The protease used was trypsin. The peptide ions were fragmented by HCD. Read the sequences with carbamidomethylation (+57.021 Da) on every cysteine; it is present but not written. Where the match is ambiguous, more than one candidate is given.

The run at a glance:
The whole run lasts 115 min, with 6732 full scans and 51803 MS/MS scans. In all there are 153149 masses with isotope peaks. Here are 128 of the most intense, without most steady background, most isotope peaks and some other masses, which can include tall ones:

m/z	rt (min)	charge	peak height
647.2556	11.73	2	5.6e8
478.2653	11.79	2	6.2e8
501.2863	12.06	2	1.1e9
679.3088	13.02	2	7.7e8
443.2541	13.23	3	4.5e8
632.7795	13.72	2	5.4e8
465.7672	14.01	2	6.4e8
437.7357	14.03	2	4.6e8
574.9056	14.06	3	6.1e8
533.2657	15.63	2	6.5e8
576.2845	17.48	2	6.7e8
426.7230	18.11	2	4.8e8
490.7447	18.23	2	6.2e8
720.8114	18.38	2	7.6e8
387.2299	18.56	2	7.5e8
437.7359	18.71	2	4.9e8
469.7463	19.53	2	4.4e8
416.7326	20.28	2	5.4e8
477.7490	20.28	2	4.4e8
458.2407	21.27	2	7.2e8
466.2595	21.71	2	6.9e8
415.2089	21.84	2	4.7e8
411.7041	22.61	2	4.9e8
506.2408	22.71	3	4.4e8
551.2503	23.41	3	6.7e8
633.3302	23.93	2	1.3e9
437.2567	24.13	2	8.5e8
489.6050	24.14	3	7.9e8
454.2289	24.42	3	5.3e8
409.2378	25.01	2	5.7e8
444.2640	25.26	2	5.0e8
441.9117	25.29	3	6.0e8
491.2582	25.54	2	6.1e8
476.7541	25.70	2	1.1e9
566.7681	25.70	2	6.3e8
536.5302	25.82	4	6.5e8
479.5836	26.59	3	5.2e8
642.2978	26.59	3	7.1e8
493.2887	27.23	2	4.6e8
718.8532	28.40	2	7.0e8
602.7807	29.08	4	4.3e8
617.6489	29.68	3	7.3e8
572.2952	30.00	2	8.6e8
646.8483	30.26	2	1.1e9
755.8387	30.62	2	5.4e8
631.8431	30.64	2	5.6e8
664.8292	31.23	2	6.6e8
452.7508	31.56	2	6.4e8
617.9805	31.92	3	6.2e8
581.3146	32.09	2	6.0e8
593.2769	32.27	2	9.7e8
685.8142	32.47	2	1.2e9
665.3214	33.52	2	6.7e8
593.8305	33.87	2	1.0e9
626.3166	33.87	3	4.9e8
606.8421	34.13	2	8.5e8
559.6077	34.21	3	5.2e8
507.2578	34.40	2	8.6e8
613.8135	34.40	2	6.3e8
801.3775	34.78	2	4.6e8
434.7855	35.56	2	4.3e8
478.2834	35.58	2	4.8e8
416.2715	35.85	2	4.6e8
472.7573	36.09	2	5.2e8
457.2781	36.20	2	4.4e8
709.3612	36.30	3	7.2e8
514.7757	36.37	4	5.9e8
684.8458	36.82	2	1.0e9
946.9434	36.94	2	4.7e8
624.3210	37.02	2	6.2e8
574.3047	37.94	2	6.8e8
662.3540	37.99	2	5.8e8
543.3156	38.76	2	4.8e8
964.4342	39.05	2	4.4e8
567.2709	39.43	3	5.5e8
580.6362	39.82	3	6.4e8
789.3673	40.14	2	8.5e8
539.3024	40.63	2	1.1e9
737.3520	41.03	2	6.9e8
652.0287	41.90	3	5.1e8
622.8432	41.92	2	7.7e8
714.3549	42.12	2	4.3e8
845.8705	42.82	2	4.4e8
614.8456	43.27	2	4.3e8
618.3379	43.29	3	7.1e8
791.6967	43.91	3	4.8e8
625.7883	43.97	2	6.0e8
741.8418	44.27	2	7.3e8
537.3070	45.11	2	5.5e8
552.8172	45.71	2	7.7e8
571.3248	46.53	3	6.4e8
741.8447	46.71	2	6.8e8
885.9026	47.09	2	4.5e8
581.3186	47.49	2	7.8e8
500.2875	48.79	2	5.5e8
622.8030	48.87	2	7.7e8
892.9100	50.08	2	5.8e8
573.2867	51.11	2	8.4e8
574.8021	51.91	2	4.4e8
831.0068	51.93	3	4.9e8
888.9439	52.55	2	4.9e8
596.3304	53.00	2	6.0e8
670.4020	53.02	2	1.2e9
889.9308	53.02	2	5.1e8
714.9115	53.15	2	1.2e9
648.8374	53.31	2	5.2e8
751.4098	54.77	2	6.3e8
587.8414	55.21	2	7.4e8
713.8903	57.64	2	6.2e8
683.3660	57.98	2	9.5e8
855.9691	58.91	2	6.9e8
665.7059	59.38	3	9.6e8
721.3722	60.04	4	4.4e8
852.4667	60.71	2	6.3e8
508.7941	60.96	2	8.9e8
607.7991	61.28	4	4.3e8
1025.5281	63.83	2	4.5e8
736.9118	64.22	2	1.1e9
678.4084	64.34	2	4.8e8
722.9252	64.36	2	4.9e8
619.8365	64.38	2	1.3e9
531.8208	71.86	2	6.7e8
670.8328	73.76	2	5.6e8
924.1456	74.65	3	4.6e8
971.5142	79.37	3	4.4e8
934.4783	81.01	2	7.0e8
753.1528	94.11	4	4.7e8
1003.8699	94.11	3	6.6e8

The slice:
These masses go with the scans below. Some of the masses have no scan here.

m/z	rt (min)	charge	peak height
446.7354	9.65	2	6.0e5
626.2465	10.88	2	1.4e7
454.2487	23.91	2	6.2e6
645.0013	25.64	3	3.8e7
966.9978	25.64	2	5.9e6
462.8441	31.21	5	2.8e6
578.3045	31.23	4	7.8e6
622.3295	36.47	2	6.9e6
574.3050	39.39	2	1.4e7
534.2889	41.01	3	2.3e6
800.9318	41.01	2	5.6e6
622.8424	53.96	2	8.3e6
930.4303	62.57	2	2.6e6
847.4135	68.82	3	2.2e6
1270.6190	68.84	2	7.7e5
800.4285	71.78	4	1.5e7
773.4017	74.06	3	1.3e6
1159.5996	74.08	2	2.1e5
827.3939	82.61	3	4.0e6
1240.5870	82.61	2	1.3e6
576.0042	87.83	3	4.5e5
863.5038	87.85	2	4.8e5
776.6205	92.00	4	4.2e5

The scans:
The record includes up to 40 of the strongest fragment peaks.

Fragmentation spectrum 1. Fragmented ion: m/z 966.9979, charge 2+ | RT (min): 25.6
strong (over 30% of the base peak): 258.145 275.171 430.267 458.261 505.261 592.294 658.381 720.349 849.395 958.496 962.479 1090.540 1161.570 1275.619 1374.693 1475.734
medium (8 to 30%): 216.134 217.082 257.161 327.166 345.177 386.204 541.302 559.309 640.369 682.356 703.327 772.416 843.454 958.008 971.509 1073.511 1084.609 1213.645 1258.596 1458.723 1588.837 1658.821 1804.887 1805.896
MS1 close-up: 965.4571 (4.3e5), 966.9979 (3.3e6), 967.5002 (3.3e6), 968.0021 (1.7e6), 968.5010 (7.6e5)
Matched peaks: 275.17: y2 +QK, 505.26: y4 +TE, 592.29: y5 +S, 720.35: y6 +Q, 849.40: y7 +E, 962.48: y8 +L, 1090.54: y9 +Q, 1161.57: y10 +A, 1275.62: y11 +N, 1374.69: y12 +V, 1475.73: y13 +T, 1588.84: y14 +I, 1804.89: y16 +SE, 216.13: b2 +KS, 345.18: b3 +E, 458.26: b4 +I, 559.31: b5 +T, 658.38: b6 +V, 772.42: b7 +N, 843.45: b8 +A, 971.51: b9 +Q, 1084.61: b10 +L, 1213.65: b11 +E, 1658.82: b15, 257.16: y2-H2O, 258.15: y2-NH3, 386.20: y3-H2O, 703.33: y6-NH3, 1073.51: y9-NH3, 1258.60: y11-NH3, 1458.72: y13-NH3, 327.17: b3-H2O, 541.30: b5-H2O, 640.37: b6-H2O, 430.27: a4, 958.50: precursor-NH3++, 217.08: internal SE, 1805.90: y16 isotope
Suggested sequence: KSEITVNAQLEQSTEQK (confidence 99%)

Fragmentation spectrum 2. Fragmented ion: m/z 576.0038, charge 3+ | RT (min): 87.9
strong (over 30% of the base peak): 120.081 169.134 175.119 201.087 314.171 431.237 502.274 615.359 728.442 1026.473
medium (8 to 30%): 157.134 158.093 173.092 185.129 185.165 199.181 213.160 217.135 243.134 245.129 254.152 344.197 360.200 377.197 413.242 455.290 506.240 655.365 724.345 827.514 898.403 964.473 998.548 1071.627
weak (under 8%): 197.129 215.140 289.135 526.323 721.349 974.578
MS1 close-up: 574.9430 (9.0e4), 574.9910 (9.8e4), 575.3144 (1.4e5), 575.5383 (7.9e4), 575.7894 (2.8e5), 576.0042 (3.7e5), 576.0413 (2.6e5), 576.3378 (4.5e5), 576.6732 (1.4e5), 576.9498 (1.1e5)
Matched peaks: 175.12: y1 +R, 360.20: y3 +AN, 431.24: y4 +A, 502.27: y5 +A, 615.36: y6 +L, 728.44: y7 +L, 827.51: y8 +V, 974.58: y9 +F, 1071.63: y10 +P, 201.09: b2 +AE, 314.17: b3 +L, 413.24: b4 +V, 526.32: b5 +L, 655.37: b6 +E, 998.55: b9 +PFV, 158.09: y1-NH3, 173.09: a2, 185.17: internal LV-CO, 213.16: internal LV, 215.14: internal EL-CO, 217.14: internal PF-CO, 243.13: internal EL, 245.13: internal PF, 344.20: internal PFV, 455.29: internal ELVL, 120.08: immonium F
Suggested sequence: AELVLEPFVLLAAANR (confidence 99%)
Likely also present: LAMQEFMILPVGASSFAEAMR (4+), giving 185.13: b2, 377.20: y3, 506.24: y4, 724.35: y6, 1026.47: y10

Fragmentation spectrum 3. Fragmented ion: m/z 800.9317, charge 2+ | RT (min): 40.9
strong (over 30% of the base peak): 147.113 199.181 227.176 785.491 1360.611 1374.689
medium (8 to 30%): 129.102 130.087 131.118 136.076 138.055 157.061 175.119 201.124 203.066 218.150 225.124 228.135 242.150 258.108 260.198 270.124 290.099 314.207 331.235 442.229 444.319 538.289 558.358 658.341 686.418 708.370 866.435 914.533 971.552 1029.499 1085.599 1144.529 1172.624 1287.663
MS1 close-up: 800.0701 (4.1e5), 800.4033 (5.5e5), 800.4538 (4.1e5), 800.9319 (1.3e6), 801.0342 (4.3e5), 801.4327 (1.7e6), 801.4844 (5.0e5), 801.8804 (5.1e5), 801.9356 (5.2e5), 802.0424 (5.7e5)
Matched peaks: 147.11: y1 +K, 260.20: y2 +I, 331.24: y3 +A, 444.32: y4 +L, 558.36: y5 +N, 686.42: y6 +Q, 785.49: y7 +V, 914.53: y8 +E, 971.55: y9 +G, 1085.60: y10 +N, 1172.62: y11 +S, 1287.66: y12 +D, 1374.69: y13 +S, 227.18: b2 +LL, 314.21: b3 +S, 129.10: y1-H2O, 130.09: y1-NH3, 199.18: a2, 201.12: internal LS, 203.07: internal SD, 228.14: internal VQ, 290.10: internal SDS
Suggested sequence: LLSDSNGEVQNLAIK (confidence 99%)

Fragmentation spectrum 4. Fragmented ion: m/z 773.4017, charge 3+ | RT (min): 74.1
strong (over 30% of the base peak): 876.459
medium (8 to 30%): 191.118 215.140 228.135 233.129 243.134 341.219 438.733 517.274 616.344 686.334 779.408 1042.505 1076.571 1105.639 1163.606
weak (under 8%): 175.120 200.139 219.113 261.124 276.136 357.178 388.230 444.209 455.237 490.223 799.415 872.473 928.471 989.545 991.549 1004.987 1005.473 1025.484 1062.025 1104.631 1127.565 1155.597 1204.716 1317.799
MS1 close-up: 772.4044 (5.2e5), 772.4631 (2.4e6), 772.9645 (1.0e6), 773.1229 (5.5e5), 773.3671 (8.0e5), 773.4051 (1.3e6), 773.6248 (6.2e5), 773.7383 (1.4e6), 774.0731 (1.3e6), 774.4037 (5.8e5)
Matched peaks: 175.12: y1 +R, 388.23: y3 +NV, 517.27: y4 +E, 616.34: y5 +V, 779.41: y6 +Y, 876.46: y7 +P, 438.73: y7++, 989.55: y8 +L, 1076.57: y9 +S, 1163.61: y10 +S, 243.13: b2 +LE, 686.33: b6, 799.42: b7 +L, 928.47: b8 +E, 1042.51: b9 +N, 1155.60: b10 +L, 1025.48: b9-NH3, 215.14: a2, 200.14: internal IN-CO, 228.14: internal IN, 233.13: internal PY-CO, 261.12: internal PY, 357.18: internal EIN, 444.21: internal EINS
Suggested sequence: LEINSELENLSSLPYVENVR (confidence 99%)

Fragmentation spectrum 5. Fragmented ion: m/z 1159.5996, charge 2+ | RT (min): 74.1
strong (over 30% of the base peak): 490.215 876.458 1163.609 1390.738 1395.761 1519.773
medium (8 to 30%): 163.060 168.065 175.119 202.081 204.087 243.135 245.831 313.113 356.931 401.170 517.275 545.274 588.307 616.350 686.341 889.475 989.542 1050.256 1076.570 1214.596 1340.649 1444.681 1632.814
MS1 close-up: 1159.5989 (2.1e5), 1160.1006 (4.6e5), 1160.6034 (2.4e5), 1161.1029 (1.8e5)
The same neutral mass as scan 4, at another charge and at about the same time. Recurring here: that scan's b6, y1, y4, y5, y7, y8, y9 and y10.
Matched peaks: 175.12: y1 +R, 517.28: y4 +ENV, 616.35: y5 +V, 876.46: y7 +PY, 989.54: y8 +L, 1076.57: y9 +S, 1163.61: y10 +S, 1390.74: y12 +NL, 1519.77: y13 +E, 243.14: b2 +LE, 686.34: b6, 202.08: internal NS
Suggested sequence: LEINSELENLSSLPYVENVR (confidence 99%)

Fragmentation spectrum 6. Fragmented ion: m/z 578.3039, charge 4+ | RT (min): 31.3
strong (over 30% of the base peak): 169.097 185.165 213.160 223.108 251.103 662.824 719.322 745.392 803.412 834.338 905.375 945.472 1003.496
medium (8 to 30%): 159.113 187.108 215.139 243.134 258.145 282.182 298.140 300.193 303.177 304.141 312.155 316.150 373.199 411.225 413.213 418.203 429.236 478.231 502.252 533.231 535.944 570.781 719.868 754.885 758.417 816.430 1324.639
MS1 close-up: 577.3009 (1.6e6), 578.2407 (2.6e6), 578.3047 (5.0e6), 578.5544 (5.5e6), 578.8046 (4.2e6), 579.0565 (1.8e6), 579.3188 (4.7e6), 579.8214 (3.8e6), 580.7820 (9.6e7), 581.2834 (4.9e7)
Matched peaks: 413.21: y3 +HEK, 1003.50: y8, 502.25: y8++, 570.78: y9++ +H, 1324.64: y11 +PS, 662.82: y11++, 754.89: y13++ +AL, 803.41: y14++ +P, 535.94: y14+++, 243.13: b2 +IE, 429.24: b4 +SV, 258.15: y2-H2O, 312.16: b3-H2O, 411.23: b4-H2O, 215.14: a2, 282.18: internal PAL, 298.14: internal ESV-H2O, 300.19: internal SVL, 316.15: internal ESV
Suggested sequence: IESVLYPALPSHPQHEVHEK (confidence 90%)

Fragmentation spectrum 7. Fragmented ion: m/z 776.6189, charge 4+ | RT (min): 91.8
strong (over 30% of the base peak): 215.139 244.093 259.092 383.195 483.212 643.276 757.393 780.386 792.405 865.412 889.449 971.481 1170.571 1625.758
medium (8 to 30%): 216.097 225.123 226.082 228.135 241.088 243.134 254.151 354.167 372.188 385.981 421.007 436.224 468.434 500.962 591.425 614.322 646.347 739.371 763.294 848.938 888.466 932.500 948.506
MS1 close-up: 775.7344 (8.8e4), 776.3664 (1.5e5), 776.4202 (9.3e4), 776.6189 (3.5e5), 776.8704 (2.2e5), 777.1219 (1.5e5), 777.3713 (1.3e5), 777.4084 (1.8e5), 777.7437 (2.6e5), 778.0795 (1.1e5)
Matched peaks: 932.50: y8, 614.32: y11++ +HSA, 792.41: y15++, 848.94: y16++ +I, 780.39: y22+++, 243.13: b2 +EL, 763.29: b6, 225.12: b2-H2O, 354.17: b3-H2O, 483.21: b4-H2O, 215.14: a2, 254.15: internal PGV, 643.28: internal PGVEEM
Suggested sequence: ELEEMMPGVEEMIADAVHSAAQVEETKK with an M+2 precursor (confidence 60%); else another sequence or form (confidence 40%)

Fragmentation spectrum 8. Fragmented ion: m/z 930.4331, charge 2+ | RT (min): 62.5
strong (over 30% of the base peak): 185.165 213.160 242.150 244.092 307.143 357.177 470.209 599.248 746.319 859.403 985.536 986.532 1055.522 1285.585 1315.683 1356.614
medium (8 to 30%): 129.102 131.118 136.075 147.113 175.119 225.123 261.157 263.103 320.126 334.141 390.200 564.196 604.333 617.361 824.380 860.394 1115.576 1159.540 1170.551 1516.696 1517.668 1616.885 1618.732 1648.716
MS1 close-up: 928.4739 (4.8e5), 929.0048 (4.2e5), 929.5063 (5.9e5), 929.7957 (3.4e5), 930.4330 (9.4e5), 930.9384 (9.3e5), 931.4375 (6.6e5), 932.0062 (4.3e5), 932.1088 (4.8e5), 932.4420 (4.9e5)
Matched peaks: 147.11: y1 +K, 307.14: y2 +C, 470.21: y3 +Y, 599.25: y4 +E, 746.32: y5 +F, 859.40: y6 +L, 1055.52: y8 +PV, 1170.55: y9 +D, 1285.59: y10 +D, 1356.61: y11 +A, 242.15: b2 +IQ, 357.18: b3 +D, 129.10: y1-H2O, 225.12: b2-NH3, 185.17: internal VL-CO, 213.16: internal VL, 244.09: internal QD, 263.10: internal DF, 334.14: internal DFA, 390.20: internal LFE, 136.08: immonium Y
Suggested sequence: IQDFADDPVLFEYCK (confidence 99%)

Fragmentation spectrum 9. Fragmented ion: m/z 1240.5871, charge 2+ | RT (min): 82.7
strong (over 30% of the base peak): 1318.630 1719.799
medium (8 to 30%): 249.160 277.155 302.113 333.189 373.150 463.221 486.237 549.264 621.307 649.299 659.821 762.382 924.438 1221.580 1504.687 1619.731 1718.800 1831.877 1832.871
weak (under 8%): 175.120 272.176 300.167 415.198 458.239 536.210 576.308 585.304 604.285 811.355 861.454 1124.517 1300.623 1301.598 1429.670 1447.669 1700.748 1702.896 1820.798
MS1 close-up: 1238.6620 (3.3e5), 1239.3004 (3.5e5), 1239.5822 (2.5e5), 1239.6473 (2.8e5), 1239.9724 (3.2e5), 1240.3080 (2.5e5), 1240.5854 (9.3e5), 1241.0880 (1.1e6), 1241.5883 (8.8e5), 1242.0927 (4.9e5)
Matched peaks: 175.12: y1 +R, 333.19: y3 +AS, 549.26: y5 +TD, 811.36: y7 +FD, 924.44: y8 +L, 1124.52: y10 +AE, 1221.58: y11 +P, 1318.63: y12 +P, 659.82: y12++, 1447.67: y13 +E, 1504.69: y14 +G, 1619.73: y15 +D, 1718.80: y16 +V, 1831.88: y17 +I, 277.16: b2 +YL, 463.22: b4 +AD, 649.30: b5 +W, 762.38: b6 +I, 861.45: b7 +V, 1300.62: y12-H2O, 1301.60: y12-NH3, 1429.67: y13-H2O, 249.16: a2, 621.31: a5, 302.11: internal DW, 373.15: internal ADW, 415.20: internal DWI, 486.24: internal LADW, 1719.80: y16 isotope, 1832.87: y17 isotope
Suggested sequence: YLADWIVDGEPPAELFDTDASR (confidence 99%)

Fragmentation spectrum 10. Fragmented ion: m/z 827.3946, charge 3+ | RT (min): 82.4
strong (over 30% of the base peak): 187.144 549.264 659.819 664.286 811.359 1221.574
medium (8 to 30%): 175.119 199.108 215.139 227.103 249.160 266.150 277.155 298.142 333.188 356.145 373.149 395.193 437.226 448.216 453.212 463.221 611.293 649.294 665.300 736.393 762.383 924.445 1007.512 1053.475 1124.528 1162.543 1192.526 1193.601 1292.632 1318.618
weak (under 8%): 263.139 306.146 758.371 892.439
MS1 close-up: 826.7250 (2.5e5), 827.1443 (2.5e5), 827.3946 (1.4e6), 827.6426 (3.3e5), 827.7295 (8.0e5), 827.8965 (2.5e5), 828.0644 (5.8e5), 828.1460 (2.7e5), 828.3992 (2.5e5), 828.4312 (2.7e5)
The same neutral mass as scan 9, at another charge and at about the same time. Recurring here: that scan's y3, y5, y7, y8, y10, y11, y12 and y12++.
Matched peaks: 175.12: y1 +R, 333.19: y3 +AS, 448.22: y4 +D, 549.26: y5 +T, 664.29: y6 +D, 811.36: y7 +F, 924.45: y8 +L, 1124.53: y10 +AE, 1221.57: y11 +P, 611.29: y11++, 1318.62: y12 +P, 659.82: y12++, 277.16: b2 +YL, 463.22: b4 +AD, 649.29: b5 +W, 762.38: b6 +I, 1162.54: b10, 249.16: a2, 199.11: internal EP-CO, 227.10: internal EP, 266.15: internal PPA, 298.14: internal PAE, 373.15: internal ADW, 395.19: internal EPPA
Suggested sequence: YLADWIVDGEPPAELFDTDASR (confidence 99%)

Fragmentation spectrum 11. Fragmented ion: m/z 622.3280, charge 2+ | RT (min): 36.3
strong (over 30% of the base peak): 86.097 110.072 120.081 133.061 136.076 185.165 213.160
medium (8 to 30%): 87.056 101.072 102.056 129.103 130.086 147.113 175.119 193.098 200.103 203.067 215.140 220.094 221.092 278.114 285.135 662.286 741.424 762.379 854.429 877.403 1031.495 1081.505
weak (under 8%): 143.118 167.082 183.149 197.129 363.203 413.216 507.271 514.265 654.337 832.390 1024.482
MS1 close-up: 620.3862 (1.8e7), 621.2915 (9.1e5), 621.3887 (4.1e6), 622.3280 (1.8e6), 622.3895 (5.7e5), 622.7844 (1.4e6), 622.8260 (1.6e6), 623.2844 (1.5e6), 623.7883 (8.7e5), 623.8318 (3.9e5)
Matched peaks: 133.06: y1 +N, 220.09: y2 +S, 662.29: y6, 832.39: y8 +GI, 1031.50: y10 +AQ, 213.16: b2 +VL, 203.07: y2-NH3, 185.17: a2, 200.10: internal AQ, 285.14: internal HF, 86.10: immonium L/I, 87.06: immonium N, 101.07: immonium Q, 110.07: immonium H, 120.08: immonium F
Suggested sequence: VLAQGIHFSASN (confidence 75%); else another sequence or form (confidence 25%)

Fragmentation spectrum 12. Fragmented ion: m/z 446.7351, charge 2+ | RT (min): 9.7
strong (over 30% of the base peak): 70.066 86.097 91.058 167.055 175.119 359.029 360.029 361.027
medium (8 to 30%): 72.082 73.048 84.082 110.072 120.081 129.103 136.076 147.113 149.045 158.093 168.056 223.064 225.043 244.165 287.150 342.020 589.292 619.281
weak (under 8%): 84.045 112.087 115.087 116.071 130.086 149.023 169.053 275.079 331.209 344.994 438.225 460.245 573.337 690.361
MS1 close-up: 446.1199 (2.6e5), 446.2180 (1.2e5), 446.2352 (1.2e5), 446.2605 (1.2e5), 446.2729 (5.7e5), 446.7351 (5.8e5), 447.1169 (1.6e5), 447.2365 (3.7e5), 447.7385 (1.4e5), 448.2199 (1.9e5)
Matched peaks: 175.12: y1 +R, 331.21: y3 +GV, 460.25: y4 +E, 589.29: y5 +E, 619.28: b5, 158.09: y1-NH3, 287.15: b2-NH3, 438.23: precursor-NH3++, 72.08: immonium V, 84.05: immonium E-H2O, 112.09: immonium R-NH3, 120.08: immonium F
Suggested sequence: FREEGVR (confidence 99%)

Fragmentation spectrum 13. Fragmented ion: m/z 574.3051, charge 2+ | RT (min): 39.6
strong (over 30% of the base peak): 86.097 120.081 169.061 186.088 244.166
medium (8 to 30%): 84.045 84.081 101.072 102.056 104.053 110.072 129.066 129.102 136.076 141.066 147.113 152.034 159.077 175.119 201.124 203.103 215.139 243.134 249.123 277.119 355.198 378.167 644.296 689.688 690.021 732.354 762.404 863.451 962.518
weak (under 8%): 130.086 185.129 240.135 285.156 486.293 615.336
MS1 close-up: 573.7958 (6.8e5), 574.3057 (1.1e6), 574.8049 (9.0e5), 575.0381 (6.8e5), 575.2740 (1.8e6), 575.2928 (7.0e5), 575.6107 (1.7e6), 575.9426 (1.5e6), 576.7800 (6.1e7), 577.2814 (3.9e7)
Matched peaks: 147.11: y1 +K, 244.17: y2 +P, 486.29: y4 +LE, 615.34: y5 +E, 762.40: y6 +F, 863.45: y7 +T, 962.52: y8 +V, 186.09: b2 +GQ, 285.16: b3 +V, 129.10: y1-H2O, 130.09: y1-NH3, 355.20: y3-H2O, 169.06: b2-NH3, 201.12: internal VT, 215.14: internal EL-CO, 243.13: internal EL, 249.12: internal TF, 277.12: internal FE, 378.17: internal TFE, 84.05: immonium E-H2O, 84.08: immonium K-NH3, 86.10: immonium L/I, 101.07: immonium Q, 102.06: immonium E, 120.08: immonium F
Suggested sequence: GQVTFELEPK (confidence 99%)

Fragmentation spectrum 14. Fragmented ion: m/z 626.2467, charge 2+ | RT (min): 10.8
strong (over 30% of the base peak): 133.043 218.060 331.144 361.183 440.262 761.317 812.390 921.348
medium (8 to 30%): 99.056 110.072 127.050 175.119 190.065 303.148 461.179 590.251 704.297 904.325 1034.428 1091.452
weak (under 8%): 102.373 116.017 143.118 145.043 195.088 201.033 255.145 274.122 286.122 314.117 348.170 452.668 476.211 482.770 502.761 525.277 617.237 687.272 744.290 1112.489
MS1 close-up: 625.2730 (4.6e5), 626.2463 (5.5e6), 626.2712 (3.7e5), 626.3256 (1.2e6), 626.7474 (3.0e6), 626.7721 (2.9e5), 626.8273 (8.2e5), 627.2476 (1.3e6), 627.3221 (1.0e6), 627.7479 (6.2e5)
Matched peaks: 175.12: y1 +R, 361.18: y3 +GE, 476.21: y4 +D, 590.25: y5 +N, 704.30: y6 +N, 761.32: y7 +G, 921.35: y8 +C, 461.18: y8++, 1034.43: y9 +L, 1091.45: y10 +G, 218.06: b2 +CG, 331.14: b3 +L, 687.27: y6-NH3, 744.29: y7-NH3, 904.33: y8-NH3, 452.67: y8-NH3++, 133.04: a1, 190.07: a2, 303.15: a3, 617.24: precursor-H2O++, 274.12: internal LC
Suggested sequence: CGLCGNNDGER (confidence 99%)

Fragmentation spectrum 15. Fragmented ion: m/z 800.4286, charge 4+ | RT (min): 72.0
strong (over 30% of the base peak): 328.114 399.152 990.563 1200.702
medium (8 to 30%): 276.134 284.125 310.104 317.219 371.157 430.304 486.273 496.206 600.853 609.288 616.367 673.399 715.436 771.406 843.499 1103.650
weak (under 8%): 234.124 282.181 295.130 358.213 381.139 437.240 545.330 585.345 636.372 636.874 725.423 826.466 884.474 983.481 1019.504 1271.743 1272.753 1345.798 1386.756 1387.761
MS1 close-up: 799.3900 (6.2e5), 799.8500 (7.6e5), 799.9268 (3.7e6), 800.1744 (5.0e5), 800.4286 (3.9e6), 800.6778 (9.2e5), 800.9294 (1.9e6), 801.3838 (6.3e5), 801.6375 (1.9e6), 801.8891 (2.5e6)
Matched peaks: 725.42: y7, 1345.80: y13, 673.40: y13++, 616.37: y12-NH3++, 282.18: b3-H2O
Suggested sequence: VTVTSCVPLCHESTPLAPPLELATALVHGK with an M+1 precursor (confidence 50%); else another sequence or form (confidence 50%)

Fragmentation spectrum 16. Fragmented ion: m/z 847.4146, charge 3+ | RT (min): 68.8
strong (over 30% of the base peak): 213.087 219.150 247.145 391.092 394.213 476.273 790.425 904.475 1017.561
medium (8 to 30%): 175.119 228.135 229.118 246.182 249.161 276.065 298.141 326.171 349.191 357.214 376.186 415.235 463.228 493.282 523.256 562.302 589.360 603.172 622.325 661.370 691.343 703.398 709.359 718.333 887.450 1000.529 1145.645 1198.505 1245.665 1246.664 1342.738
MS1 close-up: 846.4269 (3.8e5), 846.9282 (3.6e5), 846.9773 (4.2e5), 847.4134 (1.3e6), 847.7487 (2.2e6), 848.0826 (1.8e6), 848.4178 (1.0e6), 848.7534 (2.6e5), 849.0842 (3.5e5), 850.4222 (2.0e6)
Matched peaks: 246.18: y2 +VK, 476.27: y4 +TE, 589.36: y5 +I, 703.40: y6 +N, 790.43: y7 +S, 904.48: y8 +N, 1017.56: y9 +I, 1245.67: y11 +DI, 1342.74: y12 +P, 247.15: b2 +VF, 394.21: b3 +F, 493.28: b4 +V, 622.33: b5 +E, 709.36: b6 +S, 1198.51: b10, 357.21: y3-H2O, 887.45: y8-NH3, 1000.53: y9-NH3, 691.34: b6-H2O, 219.15: a2, 213.09: internal DP, 228.14: internal IN, 229.12: internal VE, 276.07: internal CD, 326.17: internal PDI, 376.19: internal FVE, 391.09: internal CDD, 523.26: internal FFVE, 1246.66: y11 isotope
Suggested sequence: VFFVESVCDDPDIINSNITEVK (confidence 99%)

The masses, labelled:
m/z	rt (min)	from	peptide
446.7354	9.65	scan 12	FREEGVR
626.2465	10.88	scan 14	CGLCGNNDGER
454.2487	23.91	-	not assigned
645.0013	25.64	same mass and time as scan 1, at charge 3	KSEITVNAQLEQSTEQK
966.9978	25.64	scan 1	KSEITVNAQLEQSTEQK
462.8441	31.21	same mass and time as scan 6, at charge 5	IESVLYPALPSHPQHEVHEK
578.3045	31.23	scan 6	IESVLYPALPSHPQHEVHEK
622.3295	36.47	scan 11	VLAQGIHFSASN (uncertain)
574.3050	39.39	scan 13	GQVTFELEPK
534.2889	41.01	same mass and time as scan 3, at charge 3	LLSDSNGEVQNLAIK
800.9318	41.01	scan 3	LLSDSNGEVQNLAIK
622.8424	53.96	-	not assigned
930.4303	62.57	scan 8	IQDFADDPVLFEYCK
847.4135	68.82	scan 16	VFFVESVCDDPDIINSNITEVK
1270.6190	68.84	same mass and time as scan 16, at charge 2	VFFVESVCDDPDIINSNITEVK
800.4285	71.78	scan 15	VTVTSCVPLCHESTPLAPPLELATALVHGK with an M+1 precursor (uncertain)
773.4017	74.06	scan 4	LEINSELENLSSLPYVENVR
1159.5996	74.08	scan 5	LEINSELENLSSLPYVENVR
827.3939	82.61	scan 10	YLADWIVDGEPPAELFDTDASR
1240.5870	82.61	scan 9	YLADWIVDGEPPAELFDTDASR
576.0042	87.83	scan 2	AELVLEPFVLLAAANR
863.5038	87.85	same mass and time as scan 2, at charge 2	AELVLEPFVLLAAANR
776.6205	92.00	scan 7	ELEEMMPGVEEMIADAVHSAAQVEETKK with an M+2 precursor (uncertain)